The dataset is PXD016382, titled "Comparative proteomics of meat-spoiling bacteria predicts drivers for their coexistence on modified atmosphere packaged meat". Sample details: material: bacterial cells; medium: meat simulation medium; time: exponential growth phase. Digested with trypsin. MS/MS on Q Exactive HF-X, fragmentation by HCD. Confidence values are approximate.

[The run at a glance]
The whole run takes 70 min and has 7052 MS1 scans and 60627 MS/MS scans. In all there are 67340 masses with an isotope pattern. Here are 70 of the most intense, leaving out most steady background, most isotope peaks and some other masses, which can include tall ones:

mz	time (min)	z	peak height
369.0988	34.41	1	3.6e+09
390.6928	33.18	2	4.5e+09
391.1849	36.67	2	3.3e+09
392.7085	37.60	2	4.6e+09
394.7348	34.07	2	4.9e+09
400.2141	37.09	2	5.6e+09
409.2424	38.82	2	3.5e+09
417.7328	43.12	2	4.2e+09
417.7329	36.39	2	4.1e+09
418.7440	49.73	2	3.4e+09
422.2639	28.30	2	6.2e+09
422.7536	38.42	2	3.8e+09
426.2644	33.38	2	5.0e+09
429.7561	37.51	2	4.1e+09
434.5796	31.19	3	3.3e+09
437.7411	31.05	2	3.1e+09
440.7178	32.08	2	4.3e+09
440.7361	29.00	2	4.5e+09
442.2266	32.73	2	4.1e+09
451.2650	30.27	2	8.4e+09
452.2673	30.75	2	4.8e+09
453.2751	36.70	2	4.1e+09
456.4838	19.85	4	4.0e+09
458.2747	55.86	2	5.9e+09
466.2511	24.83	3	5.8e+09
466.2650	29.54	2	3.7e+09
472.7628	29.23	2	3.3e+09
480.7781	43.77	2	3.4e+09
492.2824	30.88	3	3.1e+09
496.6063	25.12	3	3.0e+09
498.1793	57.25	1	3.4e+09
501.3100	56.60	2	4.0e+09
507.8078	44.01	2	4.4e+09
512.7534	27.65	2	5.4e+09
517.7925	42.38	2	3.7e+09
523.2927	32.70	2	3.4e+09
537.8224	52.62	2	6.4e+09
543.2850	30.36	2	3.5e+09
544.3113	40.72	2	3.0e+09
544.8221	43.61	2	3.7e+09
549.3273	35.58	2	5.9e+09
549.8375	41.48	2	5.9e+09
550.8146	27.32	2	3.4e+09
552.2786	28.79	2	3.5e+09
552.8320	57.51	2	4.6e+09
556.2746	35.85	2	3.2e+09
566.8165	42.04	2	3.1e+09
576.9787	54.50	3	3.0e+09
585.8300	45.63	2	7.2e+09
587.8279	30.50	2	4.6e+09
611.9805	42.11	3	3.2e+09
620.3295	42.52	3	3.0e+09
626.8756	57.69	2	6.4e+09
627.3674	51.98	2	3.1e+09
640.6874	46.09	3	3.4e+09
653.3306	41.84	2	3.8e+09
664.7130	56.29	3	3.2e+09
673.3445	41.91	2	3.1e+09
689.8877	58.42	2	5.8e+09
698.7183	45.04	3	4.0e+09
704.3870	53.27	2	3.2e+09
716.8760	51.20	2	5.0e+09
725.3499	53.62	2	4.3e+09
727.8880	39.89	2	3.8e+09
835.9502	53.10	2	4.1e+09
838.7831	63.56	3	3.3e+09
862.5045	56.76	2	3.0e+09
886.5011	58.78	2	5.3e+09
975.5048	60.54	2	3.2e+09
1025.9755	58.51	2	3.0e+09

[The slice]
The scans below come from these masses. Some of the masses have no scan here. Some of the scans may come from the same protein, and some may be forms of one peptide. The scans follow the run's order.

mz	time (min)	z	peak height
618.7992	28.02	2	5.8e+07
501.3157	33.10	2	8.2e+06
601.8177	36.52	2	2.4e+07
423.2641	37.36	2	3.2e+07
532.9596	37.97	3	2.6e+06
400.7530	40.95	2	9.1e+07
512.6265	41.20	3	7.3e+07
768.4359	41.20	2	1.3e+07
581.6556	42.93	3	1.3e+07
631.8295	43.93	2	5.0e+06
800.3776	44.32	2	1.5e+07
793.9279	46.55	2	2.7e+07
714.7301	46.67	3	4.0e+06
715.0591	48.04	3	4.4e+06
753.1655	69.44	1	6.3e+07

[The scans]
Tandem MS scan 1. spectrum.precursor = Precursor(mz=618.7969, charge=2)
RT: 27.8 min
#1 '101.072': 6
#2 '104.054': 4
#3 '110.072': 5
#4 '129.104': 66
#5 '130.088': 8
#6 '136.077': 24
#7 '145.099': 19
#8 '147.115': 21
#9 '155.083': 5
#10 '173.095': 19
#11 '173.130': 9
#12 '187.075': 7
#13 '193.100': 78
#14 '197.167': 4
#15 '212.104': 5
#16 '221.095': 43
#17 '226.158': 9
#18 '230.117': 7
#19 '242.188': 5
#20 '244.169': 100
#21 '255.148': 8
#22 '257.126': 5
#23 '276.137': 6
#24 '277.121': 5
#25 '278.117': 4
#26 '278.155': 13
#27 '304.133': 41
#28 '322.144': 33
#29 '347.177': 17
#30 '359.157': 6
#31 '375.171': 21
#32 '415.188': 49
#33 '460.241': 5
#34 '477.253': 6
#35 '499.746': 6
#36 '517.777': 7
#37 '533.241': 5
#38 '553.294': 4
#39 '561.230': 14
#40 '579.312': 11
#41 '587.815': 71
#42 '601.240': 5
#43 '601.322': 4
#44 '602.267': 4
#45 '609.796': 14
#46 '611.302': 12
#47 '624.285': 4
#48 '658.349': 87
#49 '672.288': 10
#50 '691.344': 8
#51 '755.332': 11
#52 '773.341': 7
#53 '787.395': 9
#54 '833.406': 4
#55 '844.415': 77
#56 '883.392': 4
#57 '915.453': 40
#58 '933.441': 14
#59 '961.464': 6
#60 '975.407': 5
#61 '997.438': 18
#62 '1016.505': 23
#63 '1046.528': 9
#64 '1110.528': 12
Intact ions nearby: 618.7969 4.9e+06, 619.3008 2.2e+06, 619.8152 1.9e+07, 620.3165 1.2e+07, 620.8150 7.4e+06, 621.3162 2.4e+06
Match: GYTAGEPTTDPK
Confidence: very strong
Not ruled out: none in contention
From: Lipase chaperone (KII88_03015, A0AB35FYG5)
Peaks accounted for: 129.104 y1-H2O, 130.088 y1-NH3, 136.077 Imm-Y, 145.099 internal TA-CO, 147.115 y1, 155.083 internal TA-H2O, 173.095 internal TA, 187.075 internal GE, 193.100 a2, 212.104 internal TAG-H2O, 221.095 b2, 226.158 y2-H2O, 230.117 internal TAG, 244.169 y2, 304.133 b3-H2O, 322.144 b3, 375.171 b4-H2O, 415.188 internal PTTD, 460.241 y4, 499.746 y10-H2O++, 609.796 precursor-H2O++, 658.349 y6, 787.395 y7, 844.415 y8, 915.453 y9, 1016.505 y10

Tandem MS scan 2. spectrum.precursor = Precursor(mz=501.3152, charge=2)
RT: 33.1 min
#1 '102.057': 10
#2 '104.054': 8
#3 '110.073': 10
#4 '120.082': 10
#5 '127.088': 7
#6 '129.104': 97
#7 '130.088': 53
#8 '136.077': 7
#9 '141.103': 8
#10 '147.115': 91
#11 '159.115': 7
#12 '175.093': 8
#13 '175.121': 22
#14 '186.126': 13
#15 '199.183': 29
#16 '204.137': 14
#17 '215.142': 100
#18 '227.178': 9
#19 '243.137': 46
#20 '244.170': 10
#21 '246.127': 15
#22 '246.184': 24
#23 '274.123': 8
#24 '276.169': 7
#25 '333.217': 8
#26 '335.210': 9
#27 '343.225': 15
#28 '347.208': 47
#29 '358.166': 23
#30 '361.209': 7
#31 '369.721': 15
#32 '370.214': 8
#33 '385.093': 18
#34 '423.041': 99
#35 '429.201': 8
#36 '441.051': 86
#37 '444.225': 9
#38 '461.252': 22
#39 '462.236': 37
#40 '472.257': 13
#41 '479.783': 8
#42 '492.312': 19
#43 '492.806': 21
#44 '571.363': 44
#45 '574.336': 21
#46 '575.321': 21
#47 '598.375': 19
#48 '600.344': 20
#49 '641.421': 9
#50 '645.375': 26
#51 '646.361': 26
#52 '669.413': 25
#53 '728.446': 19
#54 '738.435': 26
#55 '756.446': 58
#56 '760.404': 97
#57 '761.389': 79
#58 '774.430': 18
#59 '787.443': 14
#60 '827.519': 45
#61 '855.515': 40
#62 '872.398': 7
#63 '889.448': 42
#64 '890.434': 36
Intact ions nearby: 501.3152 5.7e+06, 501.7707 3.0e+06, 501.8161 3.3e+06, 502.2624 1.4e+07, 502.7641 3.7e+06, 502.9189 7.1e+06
Match: RLTLNASVK
Confidence: very strong
Not ruled out: none in contention
From: Lipase chaperone (KII88_03015, A0AB35FYG5)
Peaks accounted for: 129.104 y1-H2O, 130.088 y1-NH3, 147.115 y1, 246.184 y2, 333.217 y3, 335.210 b6++, 369.721 b7-H2O++, 370.214 b7-NH3++, 492.312 precursor-H2O++, 492.806 precursor-NH3++, 598.375 b5, 641.421 a6, 669.413 b6, 728.446 a7, 738.435 b7-H2O, 756.446 b7, 827.519 a8, 855.515 b8
Probably co-isolated: IEDALNATR (2+, m/z 501.77): 175.121 y1, 243.137 b2, 276.169 y2, 347.208 y3, 358.166 b3, 429.201 b4, 461.252 y4, 574.336 y5, 645.375 y6, 760.404 y7, 889.448 y8

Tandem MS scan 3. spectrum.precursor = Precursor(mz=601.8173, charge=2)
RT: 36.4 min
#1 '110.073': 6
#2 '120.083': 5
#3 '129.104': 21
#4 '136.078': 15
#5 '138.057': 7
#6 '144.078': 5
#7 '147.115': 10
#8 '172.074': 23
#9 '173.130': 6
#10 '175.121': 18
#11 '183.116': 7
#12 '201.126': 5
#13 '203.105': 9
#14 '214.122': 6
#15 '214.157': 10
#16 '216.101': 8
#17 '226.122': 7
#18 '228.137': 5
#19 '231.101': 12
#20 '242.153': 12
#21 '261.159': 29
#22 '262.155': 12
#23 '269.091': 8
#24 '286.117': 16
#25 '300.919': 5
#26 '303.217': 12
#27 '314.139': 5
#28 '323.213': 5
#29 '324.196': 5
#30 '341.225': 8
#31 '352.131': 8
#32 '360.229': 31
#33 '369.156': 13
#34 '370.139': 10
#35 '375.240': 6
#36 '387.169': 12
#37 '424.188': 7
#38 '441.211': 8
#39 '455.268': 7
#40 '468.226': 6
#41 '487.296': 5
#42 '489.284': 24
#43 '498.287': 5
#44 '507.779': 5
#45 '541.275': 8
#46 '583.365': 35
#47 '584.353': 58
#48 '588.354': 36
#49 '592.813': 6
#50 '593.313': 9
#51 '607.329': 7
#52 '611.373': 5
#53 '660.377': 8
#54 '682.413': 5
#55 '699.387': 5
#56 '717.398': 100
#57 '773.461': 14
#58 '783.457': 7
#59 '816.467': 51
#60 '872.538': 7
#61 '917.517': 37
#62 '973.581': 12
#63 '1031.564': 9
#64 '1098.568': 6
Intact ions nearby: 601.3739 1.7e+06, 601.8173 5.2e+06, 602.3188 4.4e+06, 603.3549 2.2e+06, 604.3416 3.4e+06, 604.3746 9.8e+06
Match: NGNTVEVNLSR
Confidence: very strong
Not ruled out: none in contention
From: Lipase chaperone (KII88_03015, A0AB35FYG5)
Peaks accounted for: 144.078 a2, 172.074 b2, 173.130 internal TV-CO, 175.121 y1, 183.116 internal TV-H2O, 201.126 internal TV, 214.122 internal VN, 216.101 internal NT, 228.137 internal NL, 262.155 y2, 269.091 b3-NH3, 286.117 b3, 369.156 b4-H2O, 370.139 b4-NH3, 375.240 y3, 387.169 b4, 468.226 b5-H2O, 489.284 y4, 588.354 y5, 592.813 precursor-H2O++, 699.387 y6-H2O, 717.398 y6, 816.467 y7, 917.517 y8, 1031.564 y9

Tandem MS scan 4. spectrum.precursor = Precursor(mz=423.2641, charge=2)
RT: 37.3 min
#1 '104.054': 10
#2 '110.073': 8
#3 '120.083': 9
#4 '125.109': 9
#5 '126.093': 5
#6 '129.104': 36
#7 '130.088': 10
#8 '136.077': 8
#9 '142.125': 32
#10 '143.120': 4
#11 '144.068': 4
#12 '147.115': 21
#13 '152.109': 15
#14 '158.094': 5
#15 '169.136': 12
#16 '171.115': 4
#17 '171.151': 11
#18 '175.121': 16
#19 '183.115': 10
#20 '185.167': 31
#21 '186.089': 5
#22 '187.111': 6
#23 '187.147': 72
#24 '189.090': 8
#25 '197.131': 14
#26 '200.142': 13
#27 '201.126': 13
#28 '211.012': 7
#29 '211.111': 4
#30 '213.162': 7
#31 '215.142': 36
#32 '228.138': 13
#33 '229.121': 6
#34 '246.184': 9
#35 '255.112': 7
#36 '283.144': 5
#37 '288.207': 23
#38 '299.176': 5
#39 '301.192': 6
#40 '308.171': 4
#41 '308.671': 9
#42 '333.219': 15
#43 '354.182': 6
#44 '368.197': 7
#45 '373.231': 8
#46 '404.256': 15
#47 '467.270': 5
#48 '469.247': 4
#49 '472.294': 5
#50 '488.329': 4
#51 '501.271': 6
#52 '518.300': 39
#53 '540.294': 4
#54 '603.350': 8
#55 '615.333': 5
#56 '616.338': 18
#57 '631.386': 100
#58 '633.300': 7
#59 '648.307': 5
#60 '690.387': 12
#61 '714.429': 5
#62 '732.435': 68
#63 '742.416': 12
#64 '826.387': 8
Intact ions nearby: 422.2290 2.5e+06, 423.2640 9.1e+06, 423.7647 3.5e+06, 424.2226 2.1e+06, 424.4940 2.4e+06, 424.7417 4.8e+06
Compared with scan 2, this peptide measures about 156.10 Da lighter. The peaks in common include that scan's y1, y2 and y3.
Match: LTLNASVK
Confidence: very strong
Not ruled out: none in contention
From: Lipase chaperone (KII88_03015, A0AB35FYG5)
Peaks accounted for: 129.104 y1-H2O, 130.088 y1-NH3, 147.115 y1, 158.094 internal NA-CO, 186.089 internal NA, 187.111 internal SV, 187.147 a2, 197.131 b2-H2O, 200.142 internal LN-CO, 215.142 b2, 228.138 internal LN, 246.184 y2, 299.176 internal LNA, 333.219 y3, 404.256 y4, 501.271 y5-NH3, 518.300 y5, 631.386 y6, 714.429 y7-H2O, 732.435 y7

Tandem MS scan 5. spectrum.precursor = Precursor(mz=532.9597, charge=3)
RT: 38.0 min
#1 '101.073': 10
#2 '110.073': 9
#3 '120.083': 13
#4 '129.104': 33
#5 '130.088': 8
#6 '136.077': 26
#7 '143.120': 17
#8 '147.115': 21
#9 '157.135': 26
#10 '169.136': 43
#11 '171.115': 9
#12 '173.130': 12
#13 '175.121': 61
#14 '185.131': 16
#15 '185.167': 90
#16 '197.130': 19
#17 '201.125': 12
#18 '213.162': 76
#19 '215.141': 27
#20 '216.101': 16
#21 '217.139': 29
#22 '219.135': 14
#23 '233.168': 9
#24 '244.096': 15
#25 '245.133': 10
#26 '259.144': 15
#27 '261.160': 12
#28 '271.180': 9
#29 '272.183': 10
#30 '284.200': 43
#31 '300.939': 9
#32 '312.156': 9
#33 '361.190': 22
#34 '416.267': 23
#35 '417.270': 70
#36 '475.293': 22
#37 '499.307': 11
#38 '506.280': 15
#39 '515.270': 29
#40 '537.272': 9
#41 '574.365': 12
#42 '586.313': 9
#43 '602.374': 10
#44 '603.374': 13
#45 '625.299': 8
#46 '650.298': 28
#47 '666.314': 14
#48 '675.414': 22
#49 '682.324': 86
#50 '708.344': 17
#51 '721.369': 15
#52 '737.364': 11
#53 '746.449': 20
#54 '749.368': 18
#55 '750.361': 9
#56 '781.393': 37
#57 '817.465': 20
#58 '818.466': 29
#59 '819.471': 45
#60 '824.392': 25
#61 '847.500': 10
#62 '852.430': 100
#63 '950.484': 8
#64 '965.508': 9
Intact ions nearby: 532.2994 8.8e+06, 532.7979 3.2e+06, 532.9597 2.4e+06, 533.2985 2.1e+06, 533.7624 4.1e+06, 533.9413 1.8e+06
Match: YDRTNVTATVSQIK as its M+1 isotope
Confidence: strong
Not ruled out: none in contention
From: Lipase chaperone (KII88_03015, A0AB35FYG5)
Peaks accounted for: 101.073 Imm-Q, 129.104 y1-H2O, 130.088 y1-NH3, 136.077 Imm-Y, 147.115 y1, 475.293 y4, 574.365 y5, 650.298 b5, 675.414 y6, 721.369 a6, 746.449 y7, 749.368 b6, 847.500 y8

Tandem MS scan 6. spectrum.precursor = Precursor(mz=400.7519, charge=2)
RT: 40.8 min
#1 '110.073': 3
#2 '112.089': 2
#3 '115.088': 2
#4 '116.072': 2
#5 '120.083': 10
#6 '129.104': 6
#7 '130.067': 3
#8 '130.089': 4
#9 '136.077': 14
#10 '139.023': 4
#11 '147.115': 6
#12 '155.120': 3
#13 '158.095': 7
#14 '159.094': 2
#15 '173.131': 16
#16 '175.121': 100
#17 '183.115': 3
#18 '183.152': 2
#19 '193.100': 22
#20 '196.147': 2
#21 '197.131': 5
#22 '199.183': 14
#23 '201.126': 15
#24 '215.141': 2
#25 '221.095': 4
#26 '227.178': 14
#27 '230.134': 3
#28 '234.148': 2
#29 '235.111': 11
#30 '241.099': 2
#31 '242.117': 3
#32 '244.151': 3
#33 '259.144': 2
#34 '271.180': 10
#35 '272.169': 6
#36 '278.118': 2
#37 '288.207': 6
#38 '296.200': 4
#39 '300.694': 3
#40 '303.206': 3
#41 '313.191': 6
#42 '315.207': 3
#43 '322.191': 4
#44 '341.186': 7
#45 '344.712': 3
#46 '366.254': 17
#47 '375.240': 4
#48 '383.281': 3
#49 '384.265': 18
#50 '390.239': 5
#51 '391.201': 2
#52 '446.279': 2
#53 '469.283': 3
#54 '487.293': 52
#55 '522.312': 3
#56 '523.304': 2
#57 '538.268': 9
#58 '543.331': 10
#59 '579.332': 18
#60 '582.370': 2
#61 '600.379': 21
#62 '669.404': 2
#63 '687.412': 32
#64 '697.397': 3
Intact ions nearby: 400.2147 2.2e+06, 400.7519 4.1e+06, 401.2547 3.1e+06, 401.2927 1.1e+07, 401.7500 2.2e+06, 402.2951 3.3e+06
Match: LSLPSGVK
Confidence: very strong
Not ruled out: none in contention
From: Lipase chaperone (KII88_03015, A0AB35FYG5)
Peaks accounted for: 129.104 y1-H2O, 130.089 y1-NH3, 147.115 y1, 173.131 a2, 183.115 b2-H2O, 201.126 b2, 242.117 internal PSG, 244.151 y5++, 296.200 b3-H2O, 300.694 y6++, 303.206 y3, 341.186 internal PSGV, 390.239 y4, 469.283 y5-H2O, 487.293 y5, 582.370 y6-H2O, 600.379 y6, 669.404 y7-H2O, 687.412 y7
Probably co-isolated: GYGFVTR (2+, m/z 400.21): 175.121 y1, 221.095 b2, 278.118 b3, 375.240 y3, 522.312 y4, 579.332 y5

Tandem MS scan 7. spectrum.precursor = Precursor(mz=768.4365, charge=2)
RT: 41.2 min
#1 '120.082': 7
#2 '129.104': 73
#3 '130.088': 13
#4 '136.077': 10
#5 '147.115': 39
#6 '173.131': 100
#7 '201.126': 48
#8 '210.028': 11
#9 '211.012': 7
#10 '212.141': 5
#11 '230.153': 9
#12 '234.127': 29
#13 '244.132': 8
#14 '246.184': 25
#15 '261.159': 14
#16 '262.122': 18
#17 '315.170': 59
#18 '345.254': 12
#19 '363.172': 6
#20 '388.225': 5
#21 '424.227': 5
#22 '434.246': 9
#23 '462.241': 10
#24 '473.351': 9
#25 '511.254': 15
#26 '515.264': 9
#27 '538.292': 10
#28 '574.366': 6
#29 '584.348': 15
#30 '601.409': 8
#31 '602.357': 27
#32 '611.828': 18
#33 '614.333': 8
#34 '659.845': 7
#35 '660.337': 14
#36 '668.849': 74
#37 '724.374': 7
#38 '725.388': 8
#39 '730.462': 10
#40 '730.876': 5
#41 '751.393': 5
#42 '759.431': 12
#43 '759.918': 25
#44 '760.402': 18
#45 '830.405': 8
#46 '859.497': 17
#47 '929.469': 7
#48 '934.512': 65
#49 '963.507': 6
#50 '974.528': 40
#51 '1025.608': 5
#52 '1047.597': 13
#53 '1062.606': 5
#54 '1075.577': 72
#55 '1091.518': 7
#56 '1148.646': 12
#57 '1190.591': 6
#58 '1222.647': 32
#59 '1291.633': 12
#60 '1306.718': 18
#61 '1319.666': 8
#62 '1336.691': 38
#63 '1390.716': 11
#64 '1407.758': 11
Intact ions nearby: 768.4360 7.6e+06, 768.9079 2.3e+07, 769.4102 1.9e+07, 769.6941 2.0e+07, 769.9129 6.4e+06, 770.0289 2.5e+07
Match: KTSATLPINVSYNK
Confidence: very strong
Not ruled out: none in contention
From: Lipase chaperone (KII88_03015, A0AB35FYG5)
Peaks accounted for: 129.104 y1-H2O, 130.088 y1-NH3, 136.077 Imm-Y, 147.115 y1, 212.141 b2-H2O, 230.153 b2, 244.132 y2-NH3, 261.159 y2, 388.225 b4, 424.227 y3, 511.254 y4, 574.366 a6, 584.348 b6-H2O, 602.357 b6, 724.374 y6, 759.431 precursor-H2O++, 759.918 precursor-NH3++, 934.512 y8, 1025.608 b10, 1047.597 y9, 1148.646 y10, 1306.718 y12, 1407.758 y13
Probably co-isolated: SINFTDEEQKVVK (2+, m/z 768.91): 201.126 b2, 246.184 y2, 315.170 b3, 345.254 y3, 462.241 b4, 473.351 y4, 601.409 y5, 859.497 y7, 974.528 y8, 1075.577 y9, 1222.647 y10, 1291.633 b11, 1336.691 y11

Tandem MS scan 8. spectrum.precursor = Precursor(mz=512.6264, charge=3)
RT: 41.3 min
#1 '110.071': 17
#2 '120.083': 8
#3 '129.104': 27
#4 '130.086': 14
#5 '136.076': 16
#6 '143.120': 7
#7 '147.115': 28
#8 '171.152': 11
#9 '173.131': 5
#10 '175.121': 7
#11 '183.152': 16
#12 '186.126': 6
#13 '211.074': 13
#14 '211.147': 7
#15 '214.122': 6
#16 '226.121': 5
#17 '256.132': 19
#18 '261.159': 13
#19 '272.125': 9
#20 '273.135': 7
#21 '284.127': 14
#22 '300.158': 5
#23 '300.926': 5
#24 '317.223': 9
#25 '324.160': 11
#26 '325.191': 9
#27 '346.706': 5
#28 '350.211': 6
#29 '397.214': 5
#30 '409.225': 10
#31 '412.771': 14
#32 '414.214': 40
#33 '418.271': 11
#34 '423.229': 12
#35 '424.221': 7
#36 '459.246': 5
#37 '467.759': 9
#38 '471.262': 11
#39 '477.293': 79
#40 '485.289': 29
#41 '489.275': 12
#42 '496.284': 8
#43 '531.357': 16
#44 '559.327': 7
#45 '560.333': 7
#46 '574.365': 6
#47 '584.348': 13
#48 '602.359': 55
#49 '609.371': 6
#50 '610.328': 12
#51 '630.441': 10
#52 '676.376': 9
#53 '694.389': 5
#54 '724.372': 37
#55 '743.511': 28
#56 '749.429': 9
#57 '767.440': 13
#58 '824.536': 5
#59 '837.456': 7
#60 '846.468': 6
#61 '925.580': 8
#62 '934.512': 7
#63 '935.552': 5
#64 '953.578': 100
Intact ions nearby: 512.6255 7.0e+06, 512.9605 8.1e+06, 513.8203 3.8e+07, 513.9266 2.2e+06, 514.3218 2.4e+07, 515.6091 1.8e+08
Same neutral mass as scan 7, in a different charge state and at about the same time. Shared peaks include scan 7's b6, y1, y2, y3, y6 and y8.
Match: KTSATLPINVSYNK
Confidence: very strong
Not ruled out: none in contention
From: Lipase chaperone (KII88_03015, A0AB35FYG5)
Peaks accounted for: 129.104 y1-H2O, 130.086 y1-NH3, 136.076 Imm-Y, 147.115 y1, 256.132 y4++, 261.159 y2, 300.158 b3-NH3, 325.191 internal PIN, 350.211 b7++, 424.221 y3, 459.246 y8-NH3++, 467.759 y8++, 471.262 b5-H2O, 489.275 b5, 574.365 a6, 584.348 b6-H2O, 602.359 b6, 610.328 y5, 724.372 y6, 837.456 y7, 934.512 y8

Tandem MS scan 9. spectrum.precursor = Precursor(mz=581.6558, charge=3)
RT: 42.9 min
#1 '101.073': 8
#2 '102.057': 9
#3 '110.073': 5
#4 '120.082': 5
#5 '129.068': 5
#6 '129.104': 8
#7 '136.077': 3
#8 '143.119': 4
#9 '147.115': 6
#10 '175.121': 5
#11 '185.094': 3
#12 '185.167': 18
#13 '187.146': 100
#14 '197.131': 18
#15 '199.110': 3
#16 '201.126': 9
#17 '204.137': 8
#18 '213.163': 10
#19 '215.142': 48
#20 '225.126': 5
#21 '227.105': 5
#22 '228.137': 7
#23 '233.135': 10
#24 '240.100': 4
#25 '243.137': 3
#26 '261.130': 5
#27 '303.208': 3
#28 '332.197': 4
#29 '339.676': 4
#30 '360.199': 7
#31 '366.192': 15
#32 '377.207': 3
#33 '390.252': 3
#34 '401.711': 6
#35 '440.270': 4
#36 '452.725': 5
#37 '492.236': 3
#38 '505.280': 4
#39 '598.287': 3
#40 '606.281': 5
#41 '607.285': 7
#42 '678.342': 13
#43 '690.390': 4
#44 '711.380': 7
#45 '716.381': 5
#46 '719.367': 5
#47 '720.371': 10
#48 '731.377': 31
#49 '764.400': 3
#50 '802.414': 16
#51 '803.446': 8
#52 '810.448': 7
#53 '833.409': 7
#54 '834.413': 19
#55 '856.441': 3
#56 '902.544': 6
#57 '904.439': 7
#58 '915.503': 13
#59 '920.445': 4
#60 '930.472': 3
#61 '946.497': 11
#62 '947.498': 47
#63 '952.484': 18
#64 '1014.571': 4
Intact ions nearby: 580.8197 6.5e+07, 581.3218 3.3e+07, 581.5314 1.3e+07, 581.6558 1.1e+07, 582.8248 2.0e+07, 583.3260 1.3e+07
Match: QTVDATLVIAPEDSKR
Confidence: strong
Not ruled out: none in contention
From: Lipase chaperone (KII88_03015, A0AB35FYG5)
Peaks accounted for: 101.073 a1, 102.057 Imm-E, 175.121 y1, 366.192 y6++, 390.252 y3, 401.711 y7++, 505.280 y4, 598.287 b6-H2O, 711.380 b7-H2O, 731.377 y6, 802.414 y7, 810.448 b8-H2O, 915.503 y8, 1014.571 y9
Probably co-isolated: TILNLNDTEK (2+, m/z 580.82): 147.115 y1, 215.142 b2, 377.207 y3, 492.236 y4, 606.281 y5, 719.367 y6, 833.409 y7, 946.497 y8

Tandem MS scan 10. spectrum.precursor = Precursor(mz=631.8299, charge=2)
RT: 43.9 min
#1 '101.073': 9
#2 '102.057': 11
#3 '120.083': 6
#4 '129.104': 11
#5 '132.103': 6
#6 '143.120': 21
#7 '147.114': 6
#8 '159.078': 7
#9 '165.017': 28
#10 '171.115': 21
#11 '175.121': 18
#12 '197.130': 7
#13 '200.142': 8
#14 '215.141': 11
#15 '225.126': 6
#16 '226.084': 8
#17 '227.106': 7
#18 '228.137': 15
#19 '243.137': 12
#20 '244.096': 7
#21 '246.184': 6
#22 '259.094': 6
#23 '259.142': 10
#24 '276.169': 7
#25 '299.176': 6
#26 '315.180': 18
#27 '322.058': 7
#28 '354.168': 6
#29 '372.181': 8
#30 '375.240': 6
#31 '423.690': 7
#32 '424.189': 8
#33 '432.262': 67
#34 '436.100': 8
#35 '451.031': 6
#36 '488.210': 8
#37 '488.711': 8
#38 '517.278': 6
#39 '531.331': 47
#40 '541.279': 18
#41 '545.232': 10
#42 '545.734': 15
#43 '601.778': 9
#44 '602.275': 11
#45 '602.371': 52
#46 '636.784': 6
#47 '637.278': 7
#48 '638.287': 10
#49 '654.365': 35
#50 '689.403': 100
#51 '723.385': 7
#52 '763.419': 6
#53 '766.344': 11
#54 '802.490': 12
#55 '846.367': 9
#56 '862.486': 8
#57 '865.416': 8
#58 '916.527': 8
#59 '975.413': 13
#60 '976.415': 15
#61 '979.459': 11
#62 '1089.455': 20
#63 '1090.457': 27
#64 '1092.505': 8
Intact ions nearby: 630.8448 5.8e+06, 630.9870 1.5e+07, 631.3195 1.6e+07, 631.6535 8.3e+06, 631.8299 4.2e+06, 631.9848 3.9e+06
Match: VALNVQFDNDK
Confidence: strong
Not ruled out: none in contention
From: Lipase chaperone (KII88_03015, A0AB35FYG5)
Peaks accounted for: 101.073 Imm-Q, 120.083 Imm-F, 129.104 y1-H2O, 143.120 a2, 147.114 y1, 171.115 b2, 638.287 y5, 766.344 y6, 865.416 y7, 979.459 y8

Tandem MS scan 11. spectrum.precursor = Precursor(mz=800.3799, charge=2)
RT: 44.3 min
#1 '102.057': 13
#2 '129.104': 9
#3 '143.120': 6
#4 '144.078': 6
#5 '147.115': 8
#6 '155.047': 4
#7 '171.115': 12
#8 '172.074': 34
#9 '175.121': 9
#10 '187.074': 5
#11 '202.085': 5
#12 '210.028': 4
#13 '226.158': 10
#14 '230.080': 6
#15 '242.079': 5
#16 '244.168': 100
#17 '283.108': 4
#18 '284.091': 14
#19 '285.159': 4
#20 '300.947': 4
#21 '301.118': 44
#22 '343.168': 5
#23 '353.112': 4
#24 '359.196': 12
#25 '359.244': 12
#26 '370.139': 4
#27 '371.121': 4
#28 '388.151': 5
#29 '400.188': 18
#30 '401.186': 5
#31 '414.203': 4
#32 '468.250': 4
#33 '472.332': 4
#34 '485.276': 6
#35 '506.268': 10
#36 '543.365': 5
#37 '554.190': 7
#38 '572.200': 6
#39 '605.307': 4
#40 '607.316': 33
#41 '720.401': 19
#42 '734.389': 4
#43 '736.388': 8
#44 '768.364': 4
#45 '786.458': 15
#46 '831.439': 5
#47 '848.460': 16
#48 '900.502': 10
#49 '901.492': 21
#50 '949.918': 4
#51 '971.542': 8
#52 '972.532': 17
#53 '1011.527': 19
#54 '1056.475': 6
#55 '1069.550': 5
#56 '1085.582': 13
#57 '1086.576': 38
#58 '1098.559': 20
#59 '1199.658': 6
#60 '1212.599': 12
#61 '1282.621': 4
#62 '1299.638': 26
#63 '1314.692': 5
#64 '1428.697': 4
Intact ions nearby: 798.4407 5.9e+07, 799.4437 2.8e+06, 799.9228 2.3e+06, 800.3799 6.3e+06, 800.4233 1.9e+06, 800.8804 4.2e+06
Match: NGESNSYQITFDPK
Confidence: very strong
Not ruled out: none in contention
From: Lipase chaperone (KII88_03015, A0AB35FYG5)
Peaks accounted for: 102.057 Imm-E, 129.104 y1-H2O, 144.078 a2, 147.115 y1, 155.047 b2-NH3, 172.074 b2, 187.074 internal GE, 202.085 internal SN, 226.158 y2-H2O, 244.168 y2, 283.108 b3-H2O, 284.091 b3-NH3, 301.118 b3, 359.196 y3, 370.139 b4-H2O, 371.121 b4-NH3, 388.151 b4, 506.268 y4, 572.200 b6-NH3, 607.316 y5, 720.401 y6, 831.439 y7-NH3, 848.460 y7, 1011.527 y8, 1098.559 y9, 1212.599 y10, 1282.621 y11-NH3, 1299.638 y11

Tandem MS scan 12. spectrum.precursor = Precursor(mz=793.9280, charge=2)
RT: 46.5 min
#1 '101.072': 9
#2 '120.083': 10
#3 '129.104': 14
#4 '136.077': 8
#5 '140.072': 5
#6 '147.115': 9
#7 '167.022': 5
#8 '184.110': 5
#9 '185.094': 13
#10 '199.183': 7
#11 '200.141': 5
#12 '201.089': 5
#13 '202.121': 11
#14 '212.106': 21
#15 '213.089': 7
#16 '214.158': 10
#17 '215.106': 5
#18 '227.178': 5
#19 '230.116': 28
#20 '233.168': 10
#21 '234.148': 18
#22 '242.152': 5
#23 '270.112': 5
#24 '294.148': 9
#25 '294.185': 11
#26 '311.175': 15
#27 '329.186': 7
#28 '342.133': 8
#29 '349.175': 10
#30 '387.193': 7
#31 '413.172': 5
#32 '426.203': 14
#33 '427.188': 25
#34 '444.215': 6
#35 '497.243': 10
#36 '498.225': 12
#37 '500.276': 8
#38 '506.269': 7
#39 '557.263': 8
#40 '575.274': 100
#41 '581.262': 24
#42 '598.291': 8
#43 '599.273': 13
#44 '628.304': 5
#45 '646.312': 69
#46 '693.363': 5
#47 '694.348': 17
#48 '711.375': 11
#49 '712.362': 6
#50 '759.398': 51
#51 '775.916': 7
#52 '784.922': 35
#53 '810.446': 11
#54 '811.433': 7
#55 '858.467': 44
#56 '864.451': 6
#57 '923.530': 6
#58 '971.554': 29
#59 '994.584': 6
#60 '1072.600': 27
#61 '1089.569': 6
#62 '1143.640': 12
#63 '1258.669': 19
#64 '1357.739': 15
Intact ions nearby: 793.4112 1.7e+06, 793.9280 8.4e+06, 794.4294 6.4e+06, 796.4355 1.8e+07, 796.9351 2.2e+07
Relative to scan 9, this peptide measures about 156.10 Da lighter. Moved by the same mass: that scan's y3 to 234.148 (y2 here), y4 to 349.175 (y3 here), y6 to 575.274 (y5 here), y7 to 646.312 (y6 here), y8 to 759.398 (y7 here).
Match: QTVDATLVIAPEDSK
Confidence: very strong
Not ruled out: none in contention
From: Lipase chaperone (KII88_03015, A0AB35FYG5)
Peaks accounted for: 101.072 a1, 129.104 y1-H2O, 147.115 y1, 202.121 a2, 212.106 b2-H2O, 213.089 b2-NH3, 215.106 internal VD, 230.116 b2, 234.148 y2, 311.175 b3-H2O, 329.186 b3, 342.133 internal PED, 349.175 y3, 387.193 internal TVDA, 413.172 internal APED, 426.203 b4-H2O, 427.188 b4-NH3, 444.215 b4, 497.243 b5-H2O, 498.225 b5-NH3, 557.263 y5-H2O, 575.274 y5, 598.291 b6-H2O, 599.273 b6-NH3, 628.304 y6-H2O, 646.312 y6, 711.375 b7-H2O, 712.362 b7-NH3, 759.398 y7, 784.922 precursor-H2O++, 810.446 b8-H2O, 811.433 b8-NH3, 858.467 y8, 923.530 b9-H2O, 971.554 y9, 1072.600 y10, 1143.640 y11, 1258.669 y12, 1357.739 y13

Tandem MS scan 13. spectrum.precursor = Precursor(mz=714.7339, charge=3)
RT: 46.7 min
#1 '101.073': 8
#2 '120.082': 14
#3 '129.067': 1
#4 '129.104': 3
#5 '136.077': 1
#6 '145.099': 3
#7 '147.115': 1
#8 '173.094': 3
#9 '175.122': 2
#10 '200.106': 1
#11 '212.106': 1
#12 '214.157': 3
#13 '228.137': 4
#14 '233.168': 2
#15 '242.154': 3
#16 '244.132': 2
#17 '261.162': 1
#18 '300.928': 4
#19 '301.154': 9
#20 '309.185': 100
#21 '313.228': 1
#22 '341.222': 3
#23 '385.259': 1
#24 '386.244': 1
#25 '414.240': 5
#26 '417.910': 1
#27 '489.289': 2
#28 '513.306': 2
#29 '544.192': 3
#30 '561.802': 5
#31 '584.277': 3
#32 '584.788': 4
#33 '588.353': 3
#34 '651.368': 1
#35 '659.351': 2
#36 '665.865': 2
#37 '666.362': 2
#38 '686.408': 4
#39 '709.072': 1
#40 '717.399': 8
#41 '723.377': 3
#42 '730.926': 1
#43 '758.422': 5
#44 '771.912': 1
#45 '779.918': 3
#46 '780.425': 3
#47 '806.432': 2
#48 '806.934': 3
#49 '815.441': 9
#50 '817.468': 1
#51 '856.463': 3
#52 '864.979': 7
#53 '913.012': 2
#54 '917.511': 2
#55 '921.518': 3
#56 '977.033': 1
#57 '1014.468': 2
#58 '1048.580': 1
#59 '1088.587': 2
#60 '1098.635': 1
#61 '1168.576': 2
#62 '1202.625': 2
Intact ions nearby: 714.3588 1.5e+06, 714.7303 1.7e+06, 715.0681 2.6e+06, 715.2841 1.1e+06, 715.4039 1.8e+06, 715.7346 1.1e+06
Compared with scan 3, this peptide measures about 939.56 Da heavier. Shared peaks include scan 3's y1, y4, y5, y6 and y8.
Match: TAQLVALDKNGNTVEVNLSR
Confidence: very strong
Not ruled out: none in contention
From: Lipase chaperone (KII88_03015, A0AB35FYG5)
Peaks accounted for: 101.073 Imm-Q, 145.099 a2, 173.094 b2, 175.122 y1, 301.154 b3, 341.222 internal QLV, 386.244 a4, 414.240 b4, 489.289 y4, 513.306 b5, 588.353 y5, 665.865 y12++, 666.362 y12++ M+1, 717.399 y6, 723.377 y13++, 779.918 y14++, 780.425 y14++ M+1, 806.432 y15-H2O++, 806.934 y15-NH3++, 815.441 y15++, 856.463 y16-NH3++, 864.979 y16++, 913.012 y17-NH3++, 917.511 y8, 921.518 y17++, 977.033 y18-NH3++, 1088.587 y10, 1202.625 y11

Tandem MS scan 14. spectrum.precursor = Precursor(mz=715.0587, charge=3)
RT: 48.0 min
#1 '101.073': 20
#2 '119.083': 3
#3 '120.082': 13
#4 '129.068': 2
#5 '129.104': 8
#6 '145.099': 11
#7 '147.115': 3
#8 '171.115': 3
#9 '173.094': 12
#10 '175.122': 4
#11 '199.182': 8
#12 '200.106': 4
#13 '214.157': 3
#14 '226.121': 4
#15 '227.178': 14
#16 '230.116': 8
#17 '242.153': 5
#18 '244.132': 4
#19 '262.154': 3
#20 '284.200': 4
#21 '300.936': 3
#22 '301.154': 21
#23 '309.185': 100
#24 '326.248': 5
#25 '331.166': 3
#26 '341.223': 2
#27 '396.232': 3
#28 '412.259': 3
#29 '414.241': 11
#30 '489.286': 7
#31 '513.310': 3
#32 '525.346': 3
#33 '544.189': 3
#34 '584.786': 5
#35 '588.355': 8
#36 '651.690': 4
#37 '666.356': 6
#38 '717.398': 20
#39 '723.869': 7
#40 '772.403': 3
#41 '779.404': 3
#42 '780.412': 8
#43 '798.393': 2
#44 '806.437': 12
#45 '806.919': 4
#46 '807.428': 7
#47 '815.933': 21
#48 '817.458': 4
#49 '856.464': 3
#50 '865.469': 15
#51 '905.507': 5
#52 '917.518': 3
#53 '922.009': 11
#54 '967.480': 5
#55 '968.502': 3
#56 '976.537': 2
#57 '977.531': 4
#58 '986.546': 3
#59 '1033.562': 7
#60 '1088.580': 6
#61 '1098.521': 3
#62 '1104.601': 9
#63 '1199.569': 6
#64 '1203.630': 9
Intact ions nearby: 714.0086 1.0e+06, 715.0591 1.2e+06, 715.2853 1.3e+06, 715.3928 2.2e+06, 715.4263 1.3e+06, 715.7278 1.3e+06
Relative to scan 13, the neutral mass is about 0.97 Da heavier. Shared peaks include that scan's b4, b5, y1, y4, y5, y6, y8 and y10. Moved by the same mass, divided by the ion's charge: scan 13's y12++ to 666.356, y13++ to 723.869, y14++ to 780.412, y15++ to 815.933, y16++ to 865.469.
Match: TAQLVALDKN(deam)GNTVEVNLSR
Confidence: very strong
Not ruled out: none in contention
From: Lipase chaperone (KII88_03015, A0AB35FYG5)
Peaks accounted for: 101.073 Imm-Q, 145.099 a2, 173.094 b2, 175.122 y1, 262.154 y2, 284.200 internal LVA, 301.154 b3, 341.223 internal QLV, 396.232 b4-H2O, 412.259 internal AQLV, 414.241 b4, 489.286 y4, 513.310 b5, 588.355 y5, 666.356 y12++, 717.398 y6, 723.869 y13++, 780.412 y14++, 806.919 y15-H2O++, 807.428 y15-NH3++, 815.933 y15++, 856.464 y16-H2O++, 865.469 y16++, 917.518 y8, 922.009 y17++, 977.531 y18-NH3++, 1088.580 y10

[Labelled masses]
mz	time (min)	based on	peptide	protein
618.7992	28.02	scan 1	GYTAGEPTTDPK	Lipase chaperone (A0AB35FYG5)
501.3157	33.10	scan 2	RLTLNASVK	Lipase chaperone (A0AB35FYG5)
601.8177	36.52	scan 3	NGNTVEVNLSR	Lipase chaperone (A0AB35FYG5)
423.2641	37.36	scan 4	LTLNASVK	Lipase chaperone (A0AB35FYG5)
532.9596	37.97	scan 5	YDRTNVTATVSQIK as its M+1 isotope	Lipase chaperone (A0AB35FYG5)
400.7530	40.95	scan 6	LSLPSGVK	Lipase chaperone (A0AB35FYG5)
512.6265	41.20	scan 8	KTSATLPINVSYNK	Lipase chaperone (A0AB35FYG5)
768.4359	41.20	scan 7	KTSATLPINVSYNK	Lipase chaperone (A0AB35FYG5)
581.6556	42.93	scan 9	QTVDATLVIAPEDSKR	Lipase chaperone (A0AB35FYG5)
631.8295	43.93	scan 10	VALNVQFDNDK	Lipase chaperone (A0AB35FYG5)
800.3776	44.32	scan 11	NGESNSYQITFDPK	Lipase chaperone (A0AB35FYG5)
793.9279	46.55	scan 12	QTVDATLVIAPEDSK	Lipase chaperone (A0AB35FYG5)
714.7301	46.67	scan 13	TAQLVALDKNGNTVEVNLSR	Lipase chaperone (A0AB35FYG5)
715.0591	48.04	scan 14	TAQLVALDKN(deam)GNTVEVNLSR	Lipase chaperone (A0AB35FYG5)
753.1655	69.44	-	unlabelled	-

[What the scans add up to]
- Scans 1, 2, 3, 4, 5, 6, 7, 8, 9, 10, 11, 12, 13 and 14: 12 peptides of Lipase chaperone (KII88_03015, A0AB35FYG5). These scans cover residues 55-65, 138-151, 157-168, 189-196, 202-259 and 304-317 of its 359 residues.